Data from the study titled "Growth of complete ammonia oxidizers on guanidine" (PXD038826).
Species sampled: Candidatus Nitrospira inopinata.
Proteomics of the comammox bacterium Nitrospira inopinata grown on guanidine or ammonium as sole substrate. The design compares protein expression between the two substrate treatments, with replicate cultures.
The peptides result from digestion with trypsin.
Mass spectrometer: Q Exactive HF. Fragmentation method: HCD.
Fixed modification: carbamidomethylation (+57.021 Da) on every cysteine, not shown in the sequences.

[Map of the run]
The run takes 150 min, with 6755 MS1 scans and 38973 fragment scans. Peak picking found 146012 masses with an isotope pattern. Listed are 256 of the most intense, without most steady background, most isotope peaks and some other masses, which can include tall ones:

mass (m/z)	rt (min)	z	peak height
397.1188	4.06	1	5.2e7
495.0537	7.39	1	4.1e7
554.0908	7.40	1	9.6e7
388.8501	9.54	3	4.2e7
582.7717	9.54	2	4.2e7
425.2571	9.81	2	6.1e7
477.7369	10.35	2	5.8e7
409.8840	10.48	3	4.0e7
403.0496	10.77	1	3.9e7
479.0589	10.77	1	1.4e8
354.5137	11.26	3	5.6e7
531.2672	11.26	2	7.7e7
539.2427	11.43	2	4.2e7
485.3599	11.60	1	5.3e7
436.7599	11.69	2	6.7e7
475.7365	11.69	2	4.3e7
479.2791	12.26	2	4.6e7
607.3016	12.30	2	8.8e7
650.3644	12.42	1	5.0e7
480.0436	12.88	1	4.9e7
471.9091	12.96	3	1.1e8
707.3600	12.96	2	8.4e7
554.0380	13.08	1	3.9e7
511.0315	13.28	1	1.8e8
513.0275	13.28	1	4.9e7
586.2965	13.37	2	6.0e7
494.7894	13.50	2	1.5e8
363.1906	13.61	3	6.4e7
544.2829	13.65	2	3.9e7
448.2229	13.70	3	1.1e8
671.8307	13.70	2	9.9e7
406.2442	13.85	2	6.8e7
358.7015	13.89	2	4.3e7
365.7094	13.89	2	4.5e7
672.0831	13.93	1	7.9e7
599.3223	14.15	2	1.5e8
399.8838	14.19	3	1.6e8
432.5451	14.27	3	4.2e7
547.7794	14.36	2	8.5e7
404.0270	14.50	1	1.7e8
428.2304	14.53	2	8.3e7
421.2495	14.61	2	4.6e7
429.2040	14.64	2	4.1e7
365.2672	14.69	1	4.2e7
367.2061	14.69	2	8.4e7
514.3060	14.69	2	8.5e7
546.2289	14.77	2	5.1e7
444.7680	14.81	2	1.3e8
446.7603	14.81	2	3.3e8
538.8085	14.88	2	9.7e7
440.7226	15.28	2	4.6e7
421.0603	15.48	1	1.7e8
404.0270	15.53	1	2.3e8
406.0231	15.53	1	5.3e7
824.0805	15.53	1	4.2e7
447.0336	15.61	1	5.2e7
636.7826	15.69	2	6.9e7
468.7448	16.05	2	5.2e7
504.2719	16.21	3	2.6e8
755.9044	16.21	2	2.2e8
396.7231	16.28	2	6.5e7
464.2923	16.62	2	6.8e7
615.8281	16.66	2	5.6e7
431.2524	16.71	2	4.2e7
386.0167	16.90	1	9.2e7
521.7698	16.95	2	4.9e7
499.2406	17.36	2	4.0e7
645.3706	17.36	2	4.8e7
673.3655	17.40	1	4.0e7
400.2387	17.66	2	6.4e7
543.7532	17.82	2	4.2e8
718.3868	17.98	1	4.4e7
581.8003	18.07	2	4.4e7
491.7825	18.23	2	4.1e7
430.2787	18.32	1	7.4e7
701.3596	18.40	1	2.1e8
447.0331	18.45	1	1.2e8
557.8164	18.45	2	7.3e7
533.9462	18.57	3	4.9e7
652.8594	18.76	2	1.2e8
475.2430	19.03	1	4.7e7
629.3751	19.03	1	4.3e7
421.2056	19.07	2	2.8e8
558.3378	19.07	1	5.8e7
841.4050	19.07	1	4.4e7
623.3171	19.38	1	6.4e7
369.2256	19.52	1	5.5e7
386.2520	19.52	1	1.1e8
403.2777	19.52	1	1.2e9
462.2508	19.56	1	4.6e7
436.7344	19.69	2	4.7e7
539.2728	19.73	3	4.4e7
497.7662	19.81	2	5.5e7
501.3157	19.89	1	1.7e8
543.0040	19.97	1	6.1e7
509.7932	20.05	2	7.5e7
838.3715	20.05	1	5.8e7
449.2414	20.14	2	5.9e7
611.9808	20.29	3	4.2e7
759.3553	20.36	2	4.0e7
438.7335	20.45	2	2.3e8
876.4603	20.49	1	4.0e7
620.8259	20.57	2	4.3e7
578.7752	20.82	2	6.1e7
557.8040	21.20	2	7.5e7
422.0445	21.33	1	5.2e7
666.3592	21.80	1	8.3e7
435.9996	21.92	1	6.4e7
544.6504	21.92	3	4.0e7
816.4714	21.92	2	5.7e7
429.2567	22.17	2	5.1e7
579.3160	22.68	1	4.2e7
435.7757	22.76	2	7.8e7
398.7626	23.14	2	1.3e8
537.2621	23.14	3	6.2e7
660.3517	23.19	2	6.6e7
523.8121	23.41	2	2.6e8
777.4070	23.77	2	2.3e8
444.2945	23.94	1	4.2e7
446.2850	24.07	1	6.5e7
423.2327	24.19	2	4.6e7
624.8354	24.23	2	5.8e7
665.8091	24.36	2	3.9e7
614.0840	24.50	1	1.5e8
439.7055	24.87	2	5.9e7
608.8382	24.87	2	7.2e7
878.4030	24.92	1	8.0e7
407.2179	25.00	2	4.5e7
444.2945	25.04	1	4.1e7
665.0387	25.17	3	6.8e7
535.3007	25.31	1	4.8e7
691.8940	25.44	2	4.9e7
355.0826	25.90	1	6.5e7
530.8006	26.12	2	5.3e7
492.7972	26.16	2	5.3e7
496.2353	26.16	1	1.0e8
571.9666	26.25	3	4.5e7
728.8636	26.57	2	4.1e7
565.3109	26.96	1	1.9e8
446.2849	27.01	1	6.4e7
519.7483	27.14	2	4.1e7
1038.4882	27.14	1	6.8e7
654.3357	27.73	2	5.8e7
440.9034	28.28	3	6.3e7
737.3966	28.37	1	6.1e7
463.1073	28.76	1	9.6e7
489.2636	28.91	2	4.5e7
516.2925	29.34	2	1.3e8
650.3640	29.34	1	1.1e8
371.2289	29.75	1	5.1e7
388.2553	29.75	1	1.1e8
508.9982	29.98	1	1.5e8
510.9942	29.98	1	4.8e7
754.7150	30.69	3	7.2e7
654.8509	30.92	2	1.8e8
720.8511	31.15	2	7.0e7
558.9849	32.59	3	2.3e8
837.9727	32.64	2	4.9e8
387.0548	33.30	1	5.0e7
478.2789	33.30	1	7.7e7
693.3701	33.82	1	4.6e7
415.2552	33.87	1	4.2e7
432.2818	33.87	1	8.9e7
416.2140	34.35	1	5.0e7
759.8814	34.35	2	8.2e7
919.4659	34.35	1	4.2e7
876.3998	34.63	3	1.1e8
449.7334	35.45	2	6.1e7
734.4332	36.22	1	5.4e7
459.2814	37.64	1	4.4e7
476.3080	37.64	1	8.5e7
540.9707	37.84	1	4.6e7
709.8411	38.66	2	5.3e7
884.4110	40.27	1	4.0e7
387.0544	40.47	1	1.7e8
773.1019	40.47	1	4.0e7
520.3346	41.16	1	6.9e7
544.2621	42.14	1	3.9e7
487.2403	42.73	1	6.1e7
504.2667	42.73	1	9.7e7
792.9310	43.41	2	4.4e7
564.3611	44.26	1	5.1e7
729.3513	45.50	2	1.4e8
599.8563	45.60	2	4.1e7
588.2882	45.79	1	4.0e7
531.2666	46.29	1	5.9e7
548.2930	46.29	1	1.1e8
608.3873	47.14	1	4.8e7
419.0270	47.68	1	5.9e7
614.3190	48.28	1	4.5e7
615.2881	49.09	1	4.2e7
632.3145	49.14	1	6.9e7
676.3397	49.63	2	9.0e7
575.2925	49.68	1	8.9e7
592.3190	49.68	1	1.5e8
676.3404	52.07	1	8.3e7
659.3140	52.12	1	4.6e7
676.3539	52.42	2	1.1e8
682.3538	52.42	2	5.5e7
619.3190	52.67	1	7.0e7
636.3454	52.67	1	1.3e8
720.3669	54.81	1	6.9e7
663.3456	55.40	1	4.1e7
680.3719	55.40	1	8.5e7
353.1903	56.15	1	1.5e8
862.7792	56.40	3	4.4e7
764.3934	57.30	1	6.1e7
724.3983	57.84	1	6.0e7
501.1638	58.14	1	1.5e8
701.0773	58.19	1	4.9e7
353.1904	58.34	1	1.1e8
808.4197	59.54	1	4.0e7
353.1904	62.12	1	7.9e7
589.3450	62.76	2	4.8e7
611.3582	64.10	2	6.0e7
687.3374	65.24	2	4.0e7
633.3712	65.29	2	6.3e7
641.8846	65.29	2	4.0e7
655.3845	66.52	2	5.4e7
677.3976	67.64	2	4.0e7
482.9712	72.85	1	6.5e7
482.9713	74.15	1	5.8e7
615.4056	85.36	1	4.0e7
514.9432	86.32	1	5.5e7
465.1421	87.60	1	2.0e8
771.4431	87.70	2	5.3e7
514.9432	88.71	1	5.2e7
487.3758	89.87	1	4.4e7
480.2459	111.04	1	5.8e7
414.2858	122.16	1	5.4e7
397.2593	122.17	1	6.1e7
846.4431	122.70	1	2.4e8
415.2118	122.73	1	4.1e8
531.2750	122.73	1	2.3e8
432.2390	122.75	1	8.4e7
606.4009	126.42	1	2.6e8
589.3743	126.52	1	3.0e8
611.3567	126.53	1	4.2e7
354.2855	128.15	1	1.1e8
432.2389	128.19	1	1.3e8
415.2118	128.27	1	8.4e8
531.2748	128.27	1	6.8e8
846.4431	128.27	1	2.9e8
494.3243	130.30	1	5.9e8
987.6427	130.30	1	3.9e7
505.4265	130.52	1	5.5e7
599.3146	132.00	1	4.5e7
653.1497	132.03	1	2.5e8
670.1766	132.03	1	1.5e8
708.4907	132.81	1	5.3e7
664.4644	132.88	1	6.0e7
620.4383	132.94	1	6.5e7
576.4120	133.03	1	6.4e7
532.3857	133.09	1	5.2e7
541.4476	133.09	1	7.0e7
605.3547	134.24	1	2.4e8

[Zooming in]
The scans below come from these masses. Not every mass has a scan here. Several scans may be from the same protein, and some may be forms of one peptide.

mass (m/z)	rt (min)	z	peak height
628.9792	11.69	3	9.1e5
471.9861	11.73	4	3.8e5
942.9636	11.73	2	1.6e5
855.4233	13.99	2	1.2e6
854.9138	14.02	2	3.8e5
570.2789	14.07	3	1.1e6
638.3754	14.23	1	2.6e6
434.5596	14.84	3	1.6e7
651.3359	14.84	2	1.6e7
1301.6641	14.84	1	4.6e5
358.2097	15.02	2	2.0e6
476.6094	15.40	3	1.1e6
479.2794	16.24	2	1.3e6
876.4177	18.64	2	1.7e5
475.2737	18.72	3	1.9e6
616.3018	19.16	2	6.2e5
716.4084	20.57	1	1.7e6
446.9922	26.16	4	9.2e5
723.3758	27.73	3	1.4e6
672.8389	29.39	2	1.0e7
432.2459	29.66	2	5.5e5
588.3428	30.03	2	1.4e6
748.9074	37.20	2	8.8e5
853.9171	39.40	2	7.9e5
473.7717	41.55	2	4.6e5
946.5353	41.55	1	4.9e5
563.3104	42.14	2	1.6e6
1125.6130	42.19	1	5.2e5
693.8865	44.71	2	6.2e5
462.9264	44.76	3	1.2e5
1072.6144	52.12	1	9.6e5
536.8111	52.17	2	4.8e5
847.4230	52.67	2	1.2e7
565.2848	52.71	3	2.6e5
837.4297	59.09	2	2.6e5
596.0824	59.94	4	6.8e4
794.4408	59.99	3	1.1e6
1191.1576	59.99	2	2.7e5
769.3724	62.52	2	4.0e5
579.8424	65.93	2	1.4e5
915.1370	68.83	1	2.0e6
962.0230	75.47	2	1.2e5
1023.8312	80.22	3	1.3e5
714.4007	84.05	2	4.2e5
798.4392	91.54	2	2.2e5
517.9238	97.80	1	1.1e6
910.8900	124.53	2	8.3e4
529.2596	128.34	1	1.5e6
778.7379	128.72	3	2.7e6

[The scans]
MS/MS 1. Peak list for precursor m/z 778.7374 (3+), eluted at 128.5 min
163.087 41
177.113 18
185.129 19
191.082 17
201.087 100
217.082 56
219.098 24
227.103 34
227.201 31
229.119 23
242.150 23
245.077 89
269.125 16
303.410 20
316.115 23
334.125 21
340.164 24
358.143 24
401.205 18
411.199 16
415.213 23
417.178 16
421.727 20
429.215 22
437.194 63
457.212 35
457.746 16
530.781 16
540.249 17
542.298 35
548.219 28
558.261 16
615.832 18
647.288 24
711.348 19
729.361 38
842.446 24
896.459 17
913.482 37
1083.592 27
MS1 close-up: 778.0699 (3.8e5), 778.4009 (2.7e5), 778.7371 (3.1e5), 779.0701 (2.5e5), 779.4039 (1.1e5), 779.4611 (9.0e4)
Peptide call: unassigned

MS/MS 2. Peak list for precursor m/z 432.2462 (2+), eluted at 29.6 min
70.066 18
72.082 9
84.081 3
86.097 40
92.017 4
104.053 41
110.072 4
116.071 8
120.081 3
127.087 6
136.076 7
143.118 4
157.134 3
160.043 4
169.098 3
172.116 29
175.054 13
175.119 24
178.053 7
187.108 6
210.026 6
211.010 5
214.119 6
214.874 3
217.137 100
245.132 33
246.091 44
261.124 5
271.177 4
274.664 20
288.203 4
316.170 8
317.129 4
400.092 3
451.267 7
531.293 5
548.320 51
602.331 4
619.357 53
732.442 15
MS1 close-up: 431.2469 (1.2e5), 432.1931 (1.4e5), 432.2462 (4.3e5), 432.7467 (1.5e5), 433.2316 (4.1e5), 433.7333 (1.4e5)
Peptide call: MLAPYLR, 99%
Protein: JmjC domain-containing protein (NITINOP_0349, A0A0S4KPP8, Candidatus Nitrospira)
Fragment assignments:
ion	m/z
imm(P)	70.066
imm(L/I)	86.097
imm(M)	104.053
imm(Y)	136.076
int. AP	169.098
y1	175.119
a2	217.137
b2	245.132
int. PY	261.124
y2-NH3	271.177
y4++	274.664
y2	288.203
b3	316.170
y3	451.267
y4-NH3	531.293
y4	548.320
y5-NH3	602.331
y5	619.357
y6	732.442

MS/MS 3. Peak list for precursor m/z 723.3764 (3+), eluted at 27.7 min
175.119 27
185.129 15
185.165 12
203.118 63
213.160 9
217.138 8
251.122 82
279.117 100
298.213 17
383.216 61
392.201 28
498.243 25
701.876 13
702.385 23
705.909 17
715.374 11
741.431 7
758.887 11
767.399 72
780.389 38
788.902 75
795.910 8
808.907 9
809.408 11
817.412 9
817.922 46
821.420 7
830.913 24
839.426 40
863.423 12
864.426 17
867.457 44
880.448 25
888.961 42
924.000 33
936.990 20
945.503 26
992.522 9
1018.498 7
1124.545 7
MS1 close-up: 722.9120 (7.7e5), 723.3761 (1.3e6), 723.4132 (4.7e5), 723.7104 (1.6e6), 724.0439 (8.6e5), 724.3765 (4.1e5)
Peptide call: no confident match

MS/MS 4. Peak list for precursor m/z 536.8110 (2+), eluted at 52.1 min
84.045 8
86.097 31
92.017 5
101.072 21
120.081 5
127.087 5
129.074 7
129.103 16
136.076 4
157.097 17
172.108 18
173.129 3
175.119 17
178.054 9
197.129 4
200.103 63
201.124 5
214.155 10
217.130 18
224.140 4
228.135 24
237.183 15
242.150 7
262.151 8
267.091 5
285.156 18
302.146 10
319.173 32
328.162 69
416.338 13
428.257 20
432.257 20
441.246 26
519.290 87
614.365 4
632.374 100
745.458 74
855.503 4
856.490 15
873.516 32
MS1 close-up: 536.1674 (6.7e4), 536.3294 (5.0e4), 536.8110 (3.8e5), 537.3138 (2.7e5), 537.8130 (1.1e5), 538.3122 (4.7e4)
Peptide call: [Carbamyl]-GVQLLSIGSR, 90%
Protein: Putative Universal stress protein UspA (NITINOP_0537, A0A0S4KQA4, Candidatus Nitrospira)
Fragment assignments:
ion	m/z
imm(Q-NH3)	84.045
imm(L/I)	86.097
imm(Q)	101.072
a2	172.108
int. LS-CO	173.129
y1	175.119
b2	200.103
int. LS	201.124
int. QL-CO	214.155
int. VQ	228.135
int. QL	242.150
y2	262.151
y3-NH3	302.146
y3	319.173
b3	328.162
y8-H2O++	428.257
y4	432.257
b4	441.246
y5	519.290
y6-H2O	614.365
y6	632.374
y7	745.458
y8-H2O	855.503
y8-NH3	856.490
y8	873.516

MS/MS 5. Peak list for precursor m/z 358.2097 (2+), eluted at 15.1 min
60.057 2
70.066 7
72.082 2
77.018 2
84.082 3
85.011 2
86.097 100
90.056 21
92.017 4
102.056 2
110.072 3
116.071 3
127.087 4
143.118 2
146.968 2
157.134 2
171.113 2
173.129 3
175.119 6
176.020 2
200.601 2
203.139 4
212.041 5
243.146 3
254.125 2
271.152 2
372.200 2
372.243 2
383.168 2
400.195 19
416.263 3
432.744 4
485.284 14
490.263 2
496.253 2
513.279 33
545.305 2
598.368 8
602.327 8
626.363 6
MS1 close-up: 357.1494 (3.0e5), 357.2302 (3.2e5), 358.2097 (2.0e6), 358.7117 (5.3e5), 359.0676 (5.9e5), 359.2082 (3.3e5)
Peptide call: LGEALGR, 65%
Protein: Glutamyl-tRNA reductase (hemA, A0A0S4KVN9, Candidatus Nitrospira), if the peptide is right
Fragment assignments:
ion	m/z
imm(L/I)	86.097
imm(E)	102.056
a2	143.118
b2	171.113
y1	175.119
y4	416.263
y5	545.305
y6	602.327

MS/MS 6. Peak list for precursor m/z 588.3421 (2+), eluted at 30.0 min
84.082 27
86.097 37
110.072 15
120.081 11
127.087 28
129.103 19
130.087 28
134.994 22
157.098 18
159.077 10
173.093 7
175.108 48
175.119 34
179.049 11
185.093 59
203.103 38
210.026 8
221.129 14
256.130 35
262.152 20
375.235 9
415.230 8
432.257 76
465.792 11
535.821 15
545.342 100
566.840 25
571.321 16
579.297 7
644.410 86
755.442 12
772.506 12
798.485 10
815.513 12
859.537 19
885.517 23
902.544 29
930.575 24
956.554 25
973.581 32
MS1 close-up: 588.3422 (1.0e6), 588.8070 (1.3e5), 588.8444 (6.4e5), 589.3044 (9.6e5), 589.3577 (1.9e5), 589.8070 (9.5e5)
Peptide call: TTASK[Carbamyl]VLGLSR, 90%
Protein: Acetoacetate metabolism regulatory protein AtoC (atoC, A0A0S4KYF2, Candidatus Nitrospira)
Fragment assignments:
ion	m/z
imm(L/I)	86.097
int. AS	159.077
int. TA	173.093
a2	175.108
y1	175.119
b2-H2O	185.093
b2	203.103
b3-H2O	256.130
y2	262.152
y3	375.235
y4-NH3	415.230
y4	432.257
y5	545.342
y6	644.410
y7-NH3	798.485
y7	815.513
y8-NH3	885.517
y8	902.544
y9-NH3	956.554
y9	973.581

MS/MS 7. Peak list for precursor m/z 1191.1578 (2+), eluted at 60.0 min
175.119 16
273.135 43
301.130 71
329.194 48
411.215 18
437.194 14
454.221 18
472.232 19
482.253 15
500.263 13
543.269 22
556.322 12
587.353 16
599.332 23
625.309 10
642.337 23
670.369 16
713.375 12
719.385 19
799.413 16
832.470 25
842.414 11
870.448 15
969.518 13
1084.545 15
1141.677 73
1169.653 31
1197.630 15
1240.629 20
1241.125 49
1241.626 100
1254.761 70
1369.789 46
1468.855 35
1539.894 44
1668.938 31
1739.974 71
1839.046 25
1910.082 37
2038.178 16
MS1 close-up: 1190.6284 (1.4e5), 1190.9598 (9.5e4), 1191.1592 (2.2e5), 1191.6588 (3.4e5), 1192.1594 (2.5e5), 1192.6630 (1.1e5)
Peptide call: HYK[Carbamyl]AVAEAVDLPLVLYNIPGR, 85%
Protein: 4-hydroxy-tetrahydrodipicolinate synthase (dapA, A0A0S4KSB5, Candidatus Nitrospira)
Fragment assignments:
ion	m/z
y1	175.119
a2	273.135
b2	301.130
y3	329.194
b3-H2O	454.221
b3	472.232
b4	543.269
y5	556.322
b5-NH3	625.309
b5	642.337
b6	713.375
y6	719.385
y7	832.470
b7	842.414
y10	1141.677
b11	1240.629
y11	1254.761
y12	1369.789
y13	1468.855
y14	1539.894
y15	1668.938
y16	1739.974
y17	1839.046
y18	1910.082

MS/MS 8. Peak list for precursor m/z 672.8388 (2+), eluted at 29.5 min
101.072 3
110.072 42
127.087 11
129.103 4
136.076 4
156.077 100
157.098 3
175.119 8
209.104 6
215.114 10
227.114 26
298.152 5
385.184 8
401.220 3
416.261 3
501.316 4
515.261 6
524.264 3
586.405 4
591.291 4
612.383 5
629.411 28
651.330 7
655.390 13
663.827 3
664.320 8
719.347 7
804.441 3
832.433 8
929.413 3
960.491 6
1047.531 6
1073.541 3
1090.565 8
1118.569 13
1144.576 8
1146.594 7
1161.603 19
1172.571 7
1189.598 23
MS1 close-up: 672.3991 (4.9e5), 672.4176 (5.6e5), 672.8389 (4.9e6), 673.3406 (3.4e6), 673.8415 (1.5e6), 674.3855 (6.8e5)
Peptide call: [Carbamyl]-LYRDQLQSAAH, 85%
Protein: DUF465 domain-containing protein (NITINOP_2798, A0A0S4KX20, Candidatus Nitrospira)
Fragment assignments:
ion	m/z
imm(Q)	101.072
imm(H)	110.072
a1	129.103
imm(Y)	136.076
y1	156.077
b1	157.098
y2-H2O	209.104
y2	227.114
y3	298.152
y4	385.184
b8-H2O++	515.261
b8++	524.264
b4	591.291
p-H2O++	663.827
p-NH3++	664.320
b5	719.347
a6	804.441
b6	832.433
b7	960.491
b8	1047.531
a9	1090.565
b9	1118.569
a10	1161.603
b10-NH3	1172.571
b10	1189.598

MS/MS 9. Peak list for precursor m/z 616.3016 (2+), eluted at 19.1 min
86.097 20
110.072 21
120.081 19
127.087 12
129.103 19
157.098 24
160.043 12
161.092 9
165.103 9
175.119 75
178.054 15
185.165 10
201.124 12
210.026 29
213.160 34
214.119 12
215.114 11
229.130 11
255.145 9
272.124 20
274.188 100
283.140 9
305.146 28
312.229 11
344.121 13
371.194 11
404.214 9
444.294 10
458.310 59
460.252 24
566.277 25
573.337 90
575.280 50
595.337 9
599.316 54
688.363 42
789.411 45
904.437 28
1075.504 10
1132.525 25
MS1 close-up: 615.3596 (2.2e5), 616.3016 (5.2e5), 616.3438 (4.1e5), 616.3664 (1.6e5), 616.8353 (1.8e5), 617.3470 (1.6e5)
Peptide call: VGGNDTIDADVR, 99%
Protein: Acetoacetate metabolism regulatory protein AtoC (atoC, A0A0S4KYF2, Candidatus Nitrospira)
Fragment assignments:
ion	m/z
imm(L/I)	86.097
a2	129.103
b2	157.098
y1	175.119
b3	214.119
y2	274.188
int. GGND	344.121
y4	460.252
y5	575.280
y6	688.363
y7	789.411
y8	904.437
y10	1075.504
y11	1132.525

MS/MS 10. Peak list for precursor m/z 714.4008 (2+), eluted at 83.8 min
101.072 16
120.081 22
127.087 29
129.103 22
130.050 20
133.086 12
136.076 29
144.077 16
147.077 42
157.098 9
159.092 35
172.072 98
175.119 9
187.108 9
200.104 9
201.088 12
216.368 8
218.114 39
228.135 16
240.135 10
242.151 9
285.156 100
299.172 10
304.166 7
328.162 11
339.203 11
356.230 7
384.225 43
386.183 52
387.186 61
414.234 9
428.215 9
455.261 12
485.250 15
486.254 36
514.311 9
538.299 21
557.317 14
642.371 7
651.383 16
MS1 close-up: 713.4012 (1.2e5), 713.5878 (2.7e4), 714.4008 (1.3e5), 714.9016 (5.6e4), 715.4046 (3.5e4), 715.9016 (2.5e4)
Peptide call: no reliable match

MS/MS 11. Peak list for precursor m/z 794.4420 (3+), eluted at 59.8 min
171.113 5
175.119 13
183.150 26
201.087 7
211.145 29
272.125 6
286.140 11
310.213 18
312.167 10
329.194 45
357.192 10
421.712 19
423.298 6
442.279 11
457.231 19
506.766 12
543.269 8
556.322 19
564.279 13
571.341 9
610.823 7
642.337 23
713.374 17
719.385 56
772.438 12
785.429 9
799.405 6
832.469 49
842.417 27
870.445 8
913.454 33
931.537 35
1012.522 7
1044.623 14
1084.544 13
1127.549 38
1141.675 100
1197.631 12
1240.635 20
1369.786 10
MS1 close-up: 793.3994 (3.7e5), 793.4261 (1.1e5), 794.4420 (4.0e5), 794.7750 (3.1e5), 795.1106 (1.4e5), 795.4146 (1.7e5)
The same neutral mass as scan 7, at another charge and at about the same time. Recurring here: that scan's b11, y1, y3, y5, y6, y7, y10 and y12.
Peptide call: HYK[Carbamyl]AVAEAVDLPLVLYNIPGR, 80% or [Carbamyl]-HYKAVAEAVDLPLVLYNIPGR, 5%
Same sequence; the site is what is uncertain.
Protein: 4-hydroxy-tetrahydrodipicolinate synthase (dapA, A0A0S4KSB5, Candidatus Nitrospira)
Fragment assignments for the first candidate:
ion	m/z
int. AV	171.113
y1	175.119
int. LP-CO	183.150
int. AE	201.087
int. LP	211.145
int. AEA	272.125
int. AVD	286.140
int. PLV	310.213
y3-NH3	312.167
y3	329.194
b6++	357.192
b7++	421.712
int. LPLV	423.298
y4	442.279
b8++	457.231
b9++	506.766
b4	543.269
y5	556.322
b10++	564.279
y10++	571.341
b5	642.337
b6	713.374
y6	719.385
y7	832.469
b7	842.417
b8	913.454
y8	931.537
b9	1012.522
y9	1044.623
b10	1127.549
y10	1141.675
b11	1240.635
y12	1369.786

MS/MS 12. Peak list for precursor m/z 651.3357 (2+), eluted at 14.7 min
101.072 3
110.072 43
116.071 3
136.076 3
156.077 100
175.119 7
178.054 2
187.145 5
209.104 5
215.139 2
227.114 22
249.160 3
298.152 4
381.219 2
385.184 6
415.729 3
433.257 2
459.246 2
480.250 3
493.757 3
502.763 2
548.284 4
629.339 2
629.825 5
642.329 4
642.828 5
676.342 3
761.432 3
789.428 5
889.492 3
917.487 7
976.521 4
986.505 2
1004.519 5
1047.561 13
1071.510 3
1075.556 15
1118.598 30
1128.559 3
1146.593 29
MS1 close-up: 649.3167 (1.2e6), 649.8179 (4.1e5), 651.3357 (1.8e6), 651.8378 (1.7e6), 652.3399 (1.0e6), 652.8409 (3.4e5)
Relative to scan 8, the neutral mass is about 43.01 Da lighter. Recurring here: that scan's y1, y2, y3 and y4. Shifted by that mass: scan 8's b4 to 548.284, b5 to 676.342, b6 to 789.428, b7 to 917.487, b8 to 1004.519.
Peptide call: LYRDQLQSAAH, 99%
Protein: DUF465 domain-containing protein (NITINOP_2798, A0A0S4KX20, Candidatus Nitrospira)
Fragment assignments:
ion	m/z
imm(Q)	101.072
imm(H)	110.072
imm(Y)	136.076
y1	156.077
y2-H2O	209.104
y2	227.114
a2	249.160
y3	298.152
y4	385.184
b3	433.257
b7++	459.246
b8-H2O++	493.757
b8++	502.763
b4	548.284
p-H2O++	642.329
p-NH3++	642.828
b5	676.342
a6	761.432
b6	789.428
a7	889.492
b7	917.487
a8	976.521
b8-H2O	986.505
b8	1004.519
a9	1047.561
b9	1075.556
a10	1118.598
b10	1146.593

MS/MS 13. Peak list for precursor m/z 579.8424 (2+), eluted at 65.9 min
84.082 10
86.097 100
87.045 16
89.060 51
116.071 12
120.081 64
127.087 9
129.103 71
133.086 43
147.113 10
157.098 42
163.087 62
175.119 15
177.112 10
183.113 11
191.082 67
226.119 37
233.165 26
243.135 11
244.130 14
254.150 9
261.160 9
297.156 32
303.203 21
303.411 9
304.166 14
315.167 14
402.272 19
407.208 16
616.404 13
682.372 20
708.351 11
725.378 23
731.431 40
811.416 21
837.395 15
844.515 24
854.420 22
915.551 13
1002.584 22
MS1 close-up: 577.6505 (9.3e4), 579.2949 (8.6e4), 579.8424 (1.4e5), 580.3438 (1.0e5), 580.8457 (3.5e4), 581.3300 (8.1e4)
Peptide call: [Carbamyl]-LSAIDTIVGVK, 90%
Protein: 4-hydroxy-tetrahydrodipicolinate synthase (dapA, A0A0S4KSB5, Candidatus Nitrospira)
Fragment assignments:
ion	m/z
imm(K-NH3)	84.082
imm(L/I)	86.097
a1	129.103
y1	147.113
b1	157.098
b2-H2O	226.119
b2	244.130
b3-H2O	297.156
y3	303.203
b3	315.167
y4	402.272
y6	616.404
y7	731.431
y8	844.515
y9	915.551
y10	1002.584

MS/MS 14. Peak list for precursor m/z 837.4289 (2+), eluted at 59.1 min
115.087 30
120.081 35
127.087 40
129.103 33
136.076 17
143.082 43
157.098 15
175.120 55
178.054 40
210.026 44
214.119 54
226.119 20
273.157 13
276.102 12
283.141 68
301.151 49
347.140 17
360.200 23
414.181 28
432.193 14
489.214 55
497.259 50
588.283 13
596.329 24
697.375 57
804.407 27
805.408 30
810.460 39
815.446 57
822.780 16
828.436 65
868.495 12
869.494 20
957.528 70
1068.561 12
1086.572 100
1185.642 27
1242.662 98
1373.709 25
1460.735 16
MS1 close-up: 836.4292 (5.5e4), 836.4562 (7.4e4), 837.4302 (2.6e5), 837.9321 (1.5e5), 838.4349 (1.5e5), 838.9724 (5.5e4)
Peptide call: [Carbamyl]-VASMGVEFLTVHANR, 90%
Protein: Orotidine 5'-phosphate decarboxylase (pyrF, A0A0S4KT81, Candidatus Nitrospira)
Fragment assignments:
ion	m/z
a1	115.087
imm(F)	120.081
int. GV-CO	129.103
b1	143.082
int. GV	157.098
y1	175.120
b2	214.119
a3	273.157
int. SMG	276.102
b3-H2O	283.141
b3	301.151
int. ASMG	347.140
y3	360.200
b4-H2O	414.181
b4	432.193
b5	489.214
y4	497.259
b6	588.283
y5	596.329
y6	697.375
y7	810.460
y8	957.528
y9-H2O	1068.561
y9	1086.572
y10	1185.642
y11	1242.662
y12	1373.709
y13	1460.735

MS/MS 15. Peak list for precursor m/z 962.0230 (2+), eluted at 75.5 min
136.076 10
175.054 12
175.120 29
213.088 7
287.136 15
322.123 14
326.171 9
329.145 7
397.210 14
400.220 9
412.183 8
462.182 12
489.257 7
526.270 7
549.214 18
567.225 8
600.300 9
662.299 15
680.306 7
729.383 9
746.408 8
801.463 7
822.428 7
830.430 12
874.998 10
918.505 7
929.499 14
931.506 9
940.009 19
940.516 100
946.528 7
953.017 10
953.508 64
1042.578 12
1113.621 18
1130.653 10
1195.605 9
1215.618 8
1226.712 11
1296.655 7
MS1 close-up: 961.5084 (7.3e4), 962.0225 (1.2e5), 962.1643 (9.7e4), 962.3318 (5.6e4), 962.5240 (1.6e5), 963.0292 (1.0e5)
Peptide call: [Carbamyl]-MFTGSLIAIVTPFRNGR, 90%
Protein: 4-hydroxy-tetrahydrodipicolinate synthase (dapA, A0A0S4KSB5, Candidatus Nitrospira)
Fragment assignments:
ion	m/z
b1	175.054
y1	175.120
b2	322.123
b4-H2O	462.182
b5-H2O	549.214
b5	567.225
b6-H2O	662.299
b6	680.306
y6-NH3	729.383
y6	746.408
y15++	801.463
y7-NH3	830.430
y16++	874.998
y8-NH3	929.499
y8	946.528
p-H2O++	953.017
p-NH3++	953.508
y9-NH3	1042.578
y10-NH3	1113.621
y10	1130.653
y11-NH3	1226.712

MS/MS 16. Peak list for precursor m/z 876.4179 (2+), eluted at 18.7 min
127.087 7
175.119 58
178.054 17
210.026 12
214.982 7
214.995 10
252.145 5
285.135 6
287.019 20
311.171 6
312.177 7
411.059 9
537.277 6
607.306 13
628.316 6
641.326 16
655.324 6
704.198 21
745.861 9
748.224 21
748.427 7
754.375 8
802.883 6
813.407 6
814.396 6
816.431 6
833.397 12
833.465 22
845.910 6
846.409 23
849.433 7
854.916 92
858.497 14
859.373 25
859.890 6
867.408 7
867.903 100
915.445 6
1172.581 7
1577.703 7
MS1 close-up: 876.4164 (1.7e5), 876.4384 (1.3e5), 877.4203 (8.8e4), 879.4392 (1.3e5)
Peptide call: [Carbamyl]-SNPEFRELEASHHR, 40%
Protein: DUF465 domain-containing protein (NITINOP_2798, A0A0S4KX20, Candidatus Nitrospira), if the peptide is right
Fragment assignments:
ion	m/z
y1	175.119
y2	312.177
y5	607.306
y10++	641.326
y12-NH3++	745.861
y12++	754.375
y13-NH3++	802.883
y7	849.433
p-H2O++	867.408
p-NH3++	867.903
b13	1577.703

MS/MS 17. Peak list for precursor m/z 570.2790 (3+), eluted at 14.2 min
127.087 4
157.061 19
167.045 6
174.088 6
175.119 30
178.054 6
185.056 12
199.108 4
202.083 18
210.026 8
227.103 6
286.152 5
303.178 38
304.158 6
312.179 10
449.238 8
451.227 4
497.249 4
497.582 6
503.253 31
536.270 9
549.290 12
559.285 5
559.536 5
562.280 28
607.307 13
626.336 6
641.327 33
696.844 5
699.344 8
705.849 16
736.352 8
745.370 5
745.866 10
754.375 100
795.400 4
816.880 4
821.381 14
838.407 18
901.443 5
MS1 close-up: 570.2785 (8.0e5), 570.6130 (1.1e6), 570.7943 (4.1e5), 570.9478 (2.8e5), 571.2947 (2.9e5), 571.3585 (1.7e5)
Peptide call: SNPEFRELEASHHR, 99%
Protein: DUF465 domain-containing protein (NITINOP_2798, A0A0S4KX20, Candidatus Nitrospira)
Fragment assignments:
ion	m/z
a2	174.088
y1	175.119
b2-NH3	185.056
int. PE-CO	199.108
b2	202.083
int. PE	227.103
int. RE	286.152
y5++	304.158
y2	312.179
y3	449.238
y12+++	503.253
y4	536.270
y9-NH3++	559.285
y5	607.307
y10++	641.327
y11-H2O++	696.844
y11++	705.849
y6	736.352
y12-H2O++	745.370
y12-NH3++	745.866
y12++	754.375

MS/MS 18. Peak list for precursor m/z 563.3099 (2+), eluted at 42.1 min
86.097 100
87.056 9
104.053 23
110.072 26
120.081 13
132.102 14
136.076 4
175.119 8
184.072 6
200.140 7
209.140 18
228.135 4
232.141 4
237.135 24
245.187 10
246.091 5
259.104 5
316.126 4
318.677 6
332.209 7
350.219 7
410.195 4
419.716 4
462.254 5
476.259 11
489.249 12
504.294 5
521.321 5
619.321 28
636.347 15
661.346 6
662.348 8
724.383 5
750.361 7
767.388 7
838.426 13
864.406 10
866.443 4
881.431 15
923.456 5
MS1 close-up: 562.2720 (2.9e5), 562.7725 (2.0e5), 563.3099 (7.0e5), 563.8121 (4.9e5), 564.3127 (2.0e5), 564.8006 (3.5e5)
Peptide call: HVLK[Carbamyl]DMNLI, 90%
Protein: 4-hydroxy-tetrahydrodipicolinate synthase (dapA, A0A0S4KSB5, Candidatus Nitrospira)
Fragment assignments:
ion	m/z
imm(L/I)	86.097
imm(N)	87.056
imm(M)	104.053
imm(H)	110.072
y1	132.102
int. NL-CO	200.140
a2	209.140
int. NL	228.135
b2	237.135
y2	245.187
int. MN	246.091
b5++	318.677
b3-H2O	332.209
b3	350.219
b8-NH3++	489.249
b4-NH3	504.294
b4	521.321
b5-NH3	619.321
b5	636.347
b6-NH3	750.361
b6	767.388
b7-NH3	864.406
b7	881.431

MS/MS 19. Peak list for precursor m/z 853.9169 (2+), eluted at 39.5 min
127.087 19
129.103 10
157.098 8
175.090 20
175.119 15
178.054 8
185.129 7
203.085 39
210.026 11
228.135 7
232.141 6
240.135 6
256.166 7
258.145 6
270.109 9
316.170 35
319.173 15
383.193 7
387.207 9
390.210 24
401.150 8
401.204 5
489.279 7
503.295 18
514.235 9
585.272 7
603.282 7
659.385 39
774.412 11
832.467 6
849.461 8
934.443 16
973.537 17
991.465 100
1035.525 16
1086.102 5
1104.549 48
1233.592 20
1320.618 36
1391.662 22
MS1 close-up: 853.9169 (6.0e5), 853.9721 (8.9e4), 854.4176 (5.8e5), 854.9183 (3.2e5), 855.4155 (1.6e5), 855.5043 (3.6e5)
Peptide call: AMLASEIGCDGVIASGR, 99%
Protein: Orotidine 5'-phosphate decarboxylase (pyrF, A0A0S4KT81, Candidatus Nitrospira)
Fragment assignments:
ion	m/z
int. GV-CO	129.103
int. GV	157.098
a2	175.090
y1	175.119
int. LA	185.129
b2	203.085
y2	232.141
b3	316.170
y3	319.173
b4	387.207
y4	390.210
int. LASE	401.204
y5	503.295
b6-H2O	585.272
b6	603.282
y7	659.385
y8	774.412
y9	934.443
y10	991.465
y11	1104.549
y12	1233.592
y13	1320.618
y14	1391.662

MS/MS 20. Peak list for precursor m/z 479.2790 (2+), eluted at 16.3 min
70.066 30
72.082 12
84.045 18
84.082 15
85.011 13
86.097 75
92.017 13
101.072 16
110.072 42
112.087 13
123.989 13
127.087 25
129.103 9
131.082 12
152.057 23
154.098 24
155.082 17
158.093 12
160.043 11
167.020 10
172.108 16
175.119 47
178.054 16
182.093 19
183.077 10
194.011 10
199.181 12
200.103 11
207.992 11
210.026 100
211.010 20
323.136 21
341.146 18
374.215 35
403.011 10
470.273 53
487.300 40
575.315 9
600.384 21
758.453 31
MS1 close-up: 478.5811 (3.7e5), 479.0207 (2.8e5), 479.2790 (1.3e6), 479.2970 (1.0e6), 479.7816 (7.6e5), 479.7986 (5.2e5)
Peptide call: QAGTLLAQR, 95%
Protein: Putative Universal stress protein UspA (NITINOP_0537, A0A0S4KQA4, Candidatus Nitrospira)
Fragment assignments:
ion	m/z
imm(Q-NH3)	84.045
imm(L/I)	86.097
a1	101.072
imm(R-NH3)	112.087
y1-NH3	158.093
a2	172.108
y1	175.119
b2-H2O	182.093
b2-NH3	183.077
b2	200.103
b4-NH3	341.146
y3	374.215
p-H2O++	470.273
y4	487.300
y5	600.384
y7	758.453

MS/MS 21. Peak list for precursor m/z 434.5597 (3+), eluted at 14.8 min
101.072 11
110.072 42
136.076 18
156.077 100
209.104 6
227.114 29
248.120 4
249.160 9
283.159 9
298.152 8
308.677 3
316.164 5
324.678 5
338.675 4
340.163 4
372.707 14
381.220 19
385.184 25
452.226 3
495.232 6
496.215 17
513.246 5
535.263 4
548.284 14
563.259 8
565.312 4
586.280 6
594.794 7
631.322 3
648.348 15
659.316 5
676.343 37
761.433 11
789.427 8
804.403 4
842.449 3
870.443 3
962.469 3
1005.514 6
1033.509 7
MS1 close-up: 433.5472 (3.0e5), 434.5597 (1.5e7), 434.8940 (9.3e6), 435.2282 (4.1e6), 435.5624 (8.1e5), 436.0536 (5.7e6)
The same neutral mass as scan 12, at another charge and at about the same time. Shared peaks include scan 12's b4, b5, b6, y1, y2, y3 and y4.
Peptide call: LYRDQLQSAAH, 99%
Protein: DUF465 domain-containing protein (NITINOP_2798, A0A0S4KX20, Candidatus Nitrospira)
Fragment assignments:
ion	m/z
imm(Q)	101.072
imm(H)	110.072
imm(Y)	136.076
y1	156.077
y2-H2O	209.104
y2	227.114
y5-H2O++	248.120
a2	249.160
y3	298.152
b5++	338.675
y4	385.184
y5-H2O	495.232
y5-NH3	496.215
y5	513.246
b4	548.284
int. YRDQ	563.259
y10-NH3++	586.280
y10++	594.794
a5	648.348
b5-NH3	659.316
b5	676.343
a6	761.433
b6	789.427

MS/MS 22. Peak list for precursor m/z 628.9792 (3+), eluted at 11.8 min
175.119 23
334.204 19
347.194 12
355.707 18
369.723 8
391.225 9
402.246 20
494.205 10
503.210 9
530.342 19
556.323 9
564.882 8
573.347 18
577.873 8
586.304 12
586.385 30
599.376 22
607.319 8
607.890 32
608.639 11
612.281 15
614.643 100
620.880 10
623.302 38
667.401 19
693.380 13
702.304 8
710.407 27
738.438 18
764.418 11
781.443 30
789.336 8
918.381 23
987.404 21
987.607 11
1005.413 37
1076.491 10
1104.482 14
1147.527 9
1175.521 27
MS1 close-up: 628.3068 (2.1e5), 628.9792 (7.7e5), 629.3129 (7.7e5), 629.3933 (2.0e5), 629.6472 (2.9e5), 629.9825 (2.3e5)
Peptide call: ASEREESESVAHK[Carbamyl]QVR, 90%
Protein: Glutamyl-tRNA reductase (hemA, A0A0S4KVN9, Candidatus Nitrospira)
Fragment assignments:
ion	m/z
y1	175.119
y5-NH3++	347.194
y5++	355.707
y6++	391.225
y3	402.246
b9-H2O++	494.205
b9++	503.210
y4-NH3	556.323
y4	573.347
p-NH3+++	623.302
y5-NH3	693.380
b6	702.304
y5	710.407
y6-NH3	764.418
y6	781.443
b7	789.336
b8	918.381
b9-H2O	987.404
b9	1005.413
a10	1076.491
b10	1104.482
a11	1147.527
b11	1175.521

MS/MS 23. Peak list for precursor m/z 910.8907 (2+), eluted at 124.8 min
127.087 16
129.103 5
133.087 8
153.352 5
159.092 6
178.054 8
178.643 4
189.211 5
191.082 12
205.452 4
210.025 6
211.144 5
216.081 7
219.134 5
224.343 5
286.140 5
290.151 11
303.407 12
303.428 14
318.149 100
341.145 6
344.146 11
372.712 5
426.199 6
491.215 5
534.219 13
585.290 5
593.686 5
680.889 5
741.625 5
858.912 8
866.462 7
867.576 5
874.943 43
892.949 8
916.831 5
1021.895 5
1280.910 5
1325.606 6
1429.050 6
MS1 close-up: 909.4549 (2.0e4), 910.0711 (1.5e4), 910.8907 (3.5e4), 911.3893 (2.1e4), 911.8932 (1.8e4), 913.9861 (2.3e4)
Peptide call: not identified

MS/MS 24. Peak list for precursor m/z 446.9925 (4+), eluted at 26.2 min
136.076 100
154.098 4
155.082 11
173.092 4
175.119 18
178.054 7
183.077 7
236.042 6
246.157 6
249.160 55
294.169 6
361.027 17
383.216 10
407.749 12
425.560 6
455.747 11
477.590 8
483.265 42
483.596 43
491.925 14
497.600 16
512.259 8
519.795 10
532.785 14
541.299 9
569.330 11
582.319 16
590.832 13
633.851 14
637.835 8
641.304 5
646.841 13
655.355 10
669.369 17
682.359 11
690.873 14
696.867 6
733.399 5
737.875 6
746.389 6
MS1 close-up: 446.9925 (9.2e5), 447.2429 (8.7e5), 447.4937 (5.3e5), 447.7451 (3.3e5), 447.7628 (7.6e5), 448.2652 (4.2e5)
Peptide call: unassigned

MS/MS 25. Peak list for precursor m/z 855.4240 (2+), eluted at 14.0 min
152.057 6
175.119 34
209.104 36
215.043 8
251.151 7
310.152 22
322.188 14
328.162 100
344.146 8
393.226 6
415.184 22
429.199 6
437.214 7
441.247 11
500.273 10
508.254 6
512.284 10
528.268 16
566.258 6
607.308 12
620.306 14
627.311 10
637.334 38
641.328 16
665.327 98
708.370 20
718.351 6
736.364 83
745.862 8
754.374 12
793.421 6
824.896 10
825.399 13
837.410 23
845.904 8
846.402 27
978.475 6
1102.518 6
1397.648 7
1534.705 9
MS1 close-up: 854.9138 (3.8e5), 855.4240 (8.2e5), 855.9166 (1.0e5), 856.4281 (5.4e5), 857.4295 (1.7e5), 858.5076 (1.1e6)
Peptide call: SNPEFRELEASHHR selected as M+1, 70%
Protein: DUF465 domain-containing protein (NITINOP_2798, A0A0S4KX20, Candidatus Nitrospira), if the peptide is right
Fragment assignments:
ion	m/z
y1	175.119
y5	607.308
y10++	641.328
y12-NH3++	745.862
y12++	754.374
p-H2O++	845.904
p-NH3++	846.402
y8	978.475
b9	1102.518
b12	1397.648
b13	1534.705

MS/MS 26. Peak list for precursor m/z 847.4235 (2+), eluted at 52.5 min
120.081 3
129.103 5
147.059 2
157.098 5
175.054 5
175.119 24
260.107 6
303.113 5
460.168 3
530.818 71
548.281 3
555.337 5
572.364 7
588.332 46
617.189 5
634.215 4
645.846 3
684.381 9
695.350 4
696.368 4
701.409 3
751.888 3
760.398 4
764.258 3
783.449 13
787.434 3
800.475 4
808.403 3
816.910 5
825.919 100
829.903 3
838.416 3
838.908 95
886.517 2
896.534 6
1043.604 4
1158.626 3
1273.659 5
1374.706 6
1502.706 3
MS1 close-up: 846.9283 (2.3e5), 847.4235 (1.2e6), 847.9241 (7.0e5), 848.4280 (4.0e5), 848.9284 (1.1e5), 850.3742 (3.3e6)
Peptide call: [Carbamyl]-MQTDDFIVEQLRR, 85%
Protein: DUF465 domain-containing protein (NITINOP_2798, A0A0S4KX20, Candidatus Nitrospira)
Fragment assignments:
ion	m/z
imm(F)	120.081
a1	147.059
b1	175.054
y1	175.119
b2	303.113
int. QTDD	460.168
y8++	530.818
y4-NH3	555.337
y4	572.364
y9++	588.332
b5-NH3	617.189
b5	634.215
y10++	645.846
y5-NH3	684.381
y11++	696.368
y5	701.409
y12-NH3++	751.888
y12++	760.398
b6-NH3	764.258
y6-NH3	783.449
y6	800.475
p-H2O++	838.416
p-NH3++	838.908
y7-NH3	896.534
y8-NH3	1043.604
y9-NH3	1158.626
y10-NH3	1273.659
y11-NH3	1374.706
b12-NH3	1502.706

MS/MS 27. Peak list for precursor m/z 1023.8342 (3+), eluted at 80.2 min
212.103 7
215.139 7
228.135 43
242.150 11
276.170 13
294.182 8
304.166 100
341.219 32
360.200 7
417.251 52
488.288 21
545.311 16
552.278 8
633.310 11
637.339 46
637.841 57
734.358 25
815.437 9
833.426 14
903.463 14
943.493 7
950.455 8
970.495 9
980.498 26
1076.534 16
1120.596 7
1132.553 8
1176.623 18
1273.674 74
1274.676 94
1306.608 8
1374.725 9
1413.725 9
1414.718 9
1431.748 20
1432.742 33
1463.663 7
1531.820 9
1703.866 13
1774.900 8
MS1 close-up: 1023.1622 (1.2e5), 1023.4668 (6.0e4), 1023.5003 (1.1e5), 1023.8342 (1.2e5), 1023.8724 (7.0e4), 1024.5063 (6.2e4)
Peptide call: LSMVDALEAVGYDVQTASSGMEGVEAVGQR, 40%
Protein: Acetoacetate metabolism regulatory protein AtoC (atoC, A0A0S4KYF2, Candidatus Nitrospira), if the peptide is right
Fragment assignments:
ion	m/z
a3	304.166
y3	360.200
y8	815.437
y11	1132.553
y13	1306.608

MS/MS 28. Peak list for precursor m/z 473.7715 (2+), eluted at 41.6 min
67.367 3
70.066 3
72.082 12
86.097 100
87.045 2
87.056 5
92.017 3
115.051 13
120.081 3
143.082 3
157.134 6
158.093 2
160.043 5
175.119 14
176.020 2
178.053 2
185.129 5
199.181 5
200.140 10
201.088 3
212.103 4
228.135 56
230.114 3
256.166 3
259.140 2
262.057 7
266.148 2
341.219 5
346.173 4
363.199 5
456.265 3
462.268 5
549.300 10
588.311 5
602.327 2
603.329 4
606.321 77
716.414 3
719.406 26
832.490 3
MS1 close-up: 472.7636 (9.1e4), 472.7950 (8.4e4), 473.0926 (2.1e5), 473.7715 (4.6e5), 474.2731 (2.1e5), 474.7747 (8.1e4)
Peptide call: [Carbamyl]-ALLGSVSTR, 90%
Protein: Putative Universal stress protein UspA (NITINOP_0537, A0A0S4KQA4, Candidatus Nitrospira)
Fragment assignments:
ion	m/z
imm(V)	72.082
imm(L/I)	86.097
a1	87.056
b1	115.051
y1-NH3	158.093
y1	175.119
a2	200.140
b2	228.135
y2-NH3	259.140
y5-H2O++	266.148
b3	341.219
y3-NH3	346.173
y3	363.199
y4	462.268
y5	549.300
y6-H2O	588.311
y6	606.321
y7	719.406
y8	832.490

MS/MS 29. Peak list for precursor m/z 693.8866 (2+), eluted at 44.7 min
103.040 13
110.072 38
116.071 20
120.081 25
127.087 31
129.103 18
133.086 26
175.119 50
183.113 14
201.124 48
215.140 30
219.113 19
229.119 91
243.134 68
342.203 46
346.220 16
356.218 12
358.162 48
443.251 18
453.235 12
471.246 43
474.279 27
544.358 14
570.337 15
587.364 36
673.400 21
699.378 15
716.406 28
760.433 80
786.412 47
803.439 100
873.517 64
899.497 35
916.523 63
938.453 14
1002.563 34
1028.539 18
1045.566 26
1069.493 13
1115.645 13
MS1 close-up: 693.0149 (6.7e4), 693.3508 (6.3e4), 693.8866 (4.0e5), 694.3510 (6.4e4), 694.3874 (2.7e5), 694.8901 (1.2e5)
Peptide call: LDLELSELQK[Carbamyl]R, 90%
Protein: DUF465 domain-containing protein (NITINOP_2798, A0A0S4KX20, Candidatus Nitrospira)
Fragment assignments:
ion	m/z
y1	175.119
a2	201.124
int. LE-CO	215.140
b2	229.119
int. LE	243.134
b3	342.203
y2	346.220
int. LEL	356.218
int. DLE	358.162
a4	443.251
b4-H2O	453.235
b4	471.246
y3	474.279
y4-NH3	570.337
y4	587.364
y5-NH3	699.378
y5	716.406
y6-NH3	786.412
y6	803.439
y7-NH3	899.497
y7	916.523
y8-NH3	1028.539
y8	1045.566

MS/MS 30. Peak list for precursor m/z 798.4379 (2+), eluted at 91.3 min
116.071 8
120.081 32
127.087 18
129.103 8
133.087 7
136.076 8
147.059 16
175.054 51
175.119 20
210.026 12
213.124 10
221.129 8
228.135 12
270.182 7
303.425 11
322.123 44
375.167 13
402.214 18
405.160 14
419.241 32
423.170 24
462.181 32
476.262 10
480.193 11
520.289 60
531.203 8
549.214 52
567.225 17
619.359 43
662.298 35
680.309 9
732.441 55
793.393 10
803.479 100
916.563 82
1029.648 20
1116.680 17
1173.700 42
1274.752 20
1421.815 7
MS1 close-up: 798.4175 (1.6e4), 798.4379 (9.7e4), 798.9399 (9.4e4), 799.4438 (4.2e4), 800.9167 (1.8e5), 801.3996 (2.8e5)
Relative to scan 15, this peptide measures about 327.17 Da lighter. Shared peaks include that scan's b1, b2, b5, b6 and y1. Moved by the same mass: scan 15's y6 to 419.241 (y3 here), y8 to 619.359 (y5 here), y10 to 803.479 (y7 here).
Peptide call: [Carbamyl]-MFTGSLIAIVTPFR, 90%
Protein: 4-hydroxy-tetrahydrodipicolinate synthase (dapA, A0A0S4KSB5, Candidatus Nitrospira)
Fragment assignments:
ion	m/z
imm(F)	120.081
a1	147.059
b1	175.054
y1	175.119
b2	322.123
y3-NH3	402.214
b3-H2O	405.160
y3	419.241
b3	423.170
b4-H2O	462.181
b4	480.193
y4	520.289
b5-H2O	549.214
b5	567.225
y5	619.359
b6-H2O	662.298
b6	680.309
y6	732.441
b7	793.393
y7	803.479
y8	916.563
y9	1029.648
y10	1116.680
y11	1173.700
y12	1274.752
y13	1421.815

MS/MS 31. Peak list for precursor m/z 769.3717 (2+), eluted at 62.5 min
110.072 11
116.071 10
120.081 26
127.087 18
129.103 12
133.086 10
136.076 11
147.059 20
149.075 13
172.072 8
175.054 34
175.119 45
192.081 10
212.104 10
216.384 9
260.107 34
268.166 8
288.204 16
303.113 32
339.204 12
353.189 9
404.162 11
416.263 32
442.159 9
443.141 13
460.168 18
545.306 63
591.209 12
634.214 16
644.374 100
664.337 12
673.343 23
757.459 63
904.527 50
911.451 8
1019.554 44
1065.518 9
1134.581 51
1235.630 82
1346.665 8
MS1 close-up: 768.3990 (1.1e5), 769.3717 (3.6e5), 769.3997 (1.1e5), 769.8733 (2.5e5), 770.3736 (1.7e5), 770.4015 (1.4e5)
Relative to scan 26, this peptide measures about 156.10 Da lighter. Shared peaks include that scan's b1, b2, b5 and y1. Shifted by that mass: that scan's y4 to 416.263 (y3 here), y5 to 545.306 (y4 here), y6 to 644.374 (y5 here).
Peptide call: [Carbamyl]-MQTDDFIVEQLR, 90%
Protein: DUF465 domain-containing protein (NITINOP_2798, A0A0S4KX20, Candidatus Nitrospira)
Fragment assignments:
ion	m/z
imm(F)	120.081
a1	147.059
b1	175.054
y1	175.119
y2	288.204
b2	303.113
b3	404.162
y3	416.263
int. QTDD	460.168
y4	545.306
b5	634.214
y5	644.374
y11-H2O++	673.343
y6	757.459
y7	904.527
y8	1019.554
y9	1134.581
y10	1235.630
y11-NH3	1346.665

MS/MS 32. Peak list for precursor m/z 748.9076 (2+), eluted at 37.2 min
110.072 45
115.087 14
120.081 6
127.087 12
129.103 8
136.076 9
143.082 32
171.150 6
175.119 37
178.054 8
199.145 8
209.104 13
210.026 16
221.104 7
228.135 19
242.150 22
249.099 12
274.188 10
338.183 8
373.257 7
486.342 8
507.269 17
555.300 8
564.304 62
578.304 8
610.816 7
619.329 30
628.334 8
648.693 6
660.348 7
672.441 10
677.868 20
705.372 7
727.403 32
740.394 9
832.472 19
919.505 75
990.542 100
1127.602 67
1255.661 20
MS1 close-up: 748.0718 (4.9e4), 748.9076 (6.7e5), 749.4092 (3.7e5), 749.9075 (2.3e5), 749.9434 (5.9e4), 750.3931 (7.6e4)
Peptide call: [Carbamyl]-VVQHASCSVLVVR, 90%
Protein: Putative Universal stress protein UspA (NITINOP_0537, A0A0S4KQA4, Candidatus Nitrospira)
Fragment assignments:
ion	m/z
imm(H)	110.072
a1	115.087
b1	143.082
int. VV-CO	171.150
y1	175.119
int. VV	199.145
int. HA	209.104
int. VQ	228.135
b2	242.150
y2	274.188
y3	373.257
y4	486.342
b4	507.269
y10-H2O++	555.300
y10++	564.304
b5	578.304
y11-H2O++	619.329
y11++	628.334
y6	672.441
y12++	677.868
p-NH3++	740.394
y7	832.472
y8	919.505
y9	990.542
y10	1127.602
y11	1255.661

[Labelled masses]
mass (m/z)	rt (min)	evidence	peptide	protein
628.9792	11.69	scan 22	ASEREESESVAHK[Carbamyl]QVR	hemA
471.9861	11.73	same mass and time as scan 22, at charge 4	ASEREESESVAHK[Carbamyl]QVR	hemA
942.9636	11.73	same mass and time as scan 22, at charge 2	ASEREESESVAHK[Carbamyl]QVR	hemA
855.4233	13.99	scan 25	SNPEFRELEASHHR selected as M+1 (uncertain)	DUF465 domain-containing protein (A0A0S4KX20), if the peptide is right
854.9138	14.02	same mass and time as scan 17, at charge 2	SNPEFRELEASHHR	DUF465 domain-containing protein (A0A0S4KX20)
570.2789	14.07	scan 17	SNPEFRELEASHHR	DUF465 domain-containing protein (A0A0S4KX20)
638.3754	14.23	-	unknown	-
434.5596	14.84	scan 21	LYRDQLQSAAH	DUF465 domain-containing protein (A0A0S4KX20)
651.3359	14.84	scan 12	LYRDQLQSAAH	DUF465 domain-containing protein (A0A0S4KX20)
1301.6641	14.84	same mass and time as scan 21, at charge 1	LYRDQLQSAAH	DUF465 domain-containing protein (A0A0S4KX20)
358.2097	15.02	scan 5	LGEALGR (uncertain)	hemA, if the peptide is right
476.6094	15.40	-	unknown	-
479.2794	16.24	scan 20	QAGTLLAQR	Putative Universal stress protein UspA (A0A0S4KQA4)
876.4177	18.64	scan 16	[Carbamyl]-SNPEFRELEASHHR (only a guess)	DUF465 domain-containing protein (A0A0S4KX20), if the peptide is right
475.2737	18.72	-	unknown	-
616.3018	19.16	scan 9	VGGNDTIDADVR	atoC
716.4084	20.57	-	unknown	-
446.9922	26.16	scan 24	unknown	-
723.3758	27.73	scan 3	unknown	-
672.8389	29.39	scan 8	[Carbamyl]-LYRDQLQSAAH	DUF465 domain-containing protein (A0A0S4KX20)
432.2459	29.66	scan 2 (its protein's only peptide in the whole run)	MLAPYLR	JmjC domain-containing protein (A0A0S4KPP8) (rests on one peptide)
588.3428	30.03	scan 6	TTASK[Carbamyl]VLGLSR	atoC
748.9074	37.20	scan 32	[Carbamyl]-VVQHASCSVLVVR	Putative Universal stress protein UspA (A0A0S4KQA4)
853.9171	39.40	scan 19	AMLASEIGCDGVIASGR	pyrF
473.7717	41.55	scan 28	[Carbamyl]-ALLGSVSTR	Putative Universal stress protein UspA (A0A0S4KQA4)
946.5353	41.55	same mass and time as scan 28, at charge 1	[Carbamyl]-ALLGSVSTR	Putative Universal stress protein UspA (A0A0S4KQA4)
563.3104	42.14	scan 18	HVLK[Carbamyl]DMNLI	dapA
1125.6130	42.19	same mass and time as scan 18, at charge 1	HVLK[Carbamyl]DMNLI	dapA
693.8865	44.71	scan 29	LDLELSELQK[Carbamyl]R	DUF465 domain-containing protein (A0A0S4KX20)
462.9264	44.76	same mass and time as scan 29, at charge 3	LDLELSELQK[Carbamyl]R	DUF465 domain-containing protein (A0A0S4KX20)
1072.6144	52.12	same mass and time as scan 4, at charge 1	[Carbamyl]-GVQLLSIGSR	Putative Universal stress protein UspA (A0A0S4KQA4)
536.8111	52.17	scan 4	[Carbamyl]-GVQLLSIGSR	Putative Universal stress protein UspA (A0A0S4KQA4)
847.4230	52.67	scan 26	[Carbamyl]-MQTDDFIVEQLRR	DUF465 domain-containing protein (A0A0S4KX20)
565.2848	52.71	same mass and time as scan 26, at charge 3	[Carbamyl]-MQTDDFIVEQLRR	DUF465 domain-containing protein (A0A0S4KX20)
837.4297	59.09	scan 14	[Carbamyl]-VASMGVEFLTVHANR	pyrF
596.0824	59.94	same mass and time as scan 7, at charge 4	HYK[Carbamyl]AVAEAVDLPLVLYNIPGR	dapA
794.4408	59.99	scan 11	HYK[Carbamyl]AVAEAVDLPLVLYNIPGR (site uncertain)	dapA
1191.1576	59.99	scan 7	HYK[Carbamyl]AVAEAVDLPLVLYNIPGR	dapA
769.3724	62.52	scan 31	[Carbamyl]-MQTDDFIVEQLR	DUF465 domain-containing protein (A0A0S4KX20)
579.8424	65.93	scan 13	[Carbamyl]-LSAIDTIVGVK	dapA
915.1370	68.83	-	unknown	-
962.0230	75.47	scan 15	[Carbamyl]-MFTGSLIAIVTPFRNGR	dapA
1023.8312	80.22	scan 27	LSMVDALEAVGYDVQTASSGMEGVEAVGQR (only a guess)	atoC, if the peptide is right
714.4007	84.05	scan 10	unknown	-
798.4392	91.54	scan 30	[Carbamyl]-MFTGSLIAIVTPFR	dapA
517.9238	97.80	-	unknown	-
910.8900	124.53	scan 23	unknown	-
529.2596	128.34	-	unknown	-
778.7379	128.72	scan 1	unknown	-

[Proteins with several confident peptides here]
- Scans 4, 20, 28 and 32: 4 peptides of Putative Universal stress protein UspA (NITINOP_0537, A0A0S4KQA4, Candidatus Nitrospira). These scans cover residues 108-117, 206-214 and 264-285 of its 285 residues.
- Scans 6 and 9: 2 peptides of Acetoacetate metabolism regulatory protein AtoC (atoC, A0A0S4KYF2, Candidatus Nitrospira). These scans cover residues 268-279 and 448-458 of its 485 residues. Scan 27 may belong here too.
- Scans 7, 11, 13, 15, 18 and 30: 5 peptides of 4-hydroxy-tetrahydrodipicolinate synthase (dapA, A0A0S4KSB5, Candidatus Nitrospira). These scans cover residues 1-17, 117-137, 150-160 and 282-290 of its 290 residues.
- Scans 8, 12, 17, 21, 26, 29 and 31: 5 peptides of DUF465 domain-containing protein (NITINOP_2798, A0A0S4KX20, Candidatus Nitrospira). These scans cover residues 1-38 and 69-79 of its 79 residues. Scans 16 and 25 may belong here too.
- Scans 14 and 19: 2 peptides of Orotidine 5'-phosphate decarboxylase (pyrF, A0A0S4KT81, Candidatus Nitrospira). These scans cover residues 81-95 and 143-159 of its 237 residues.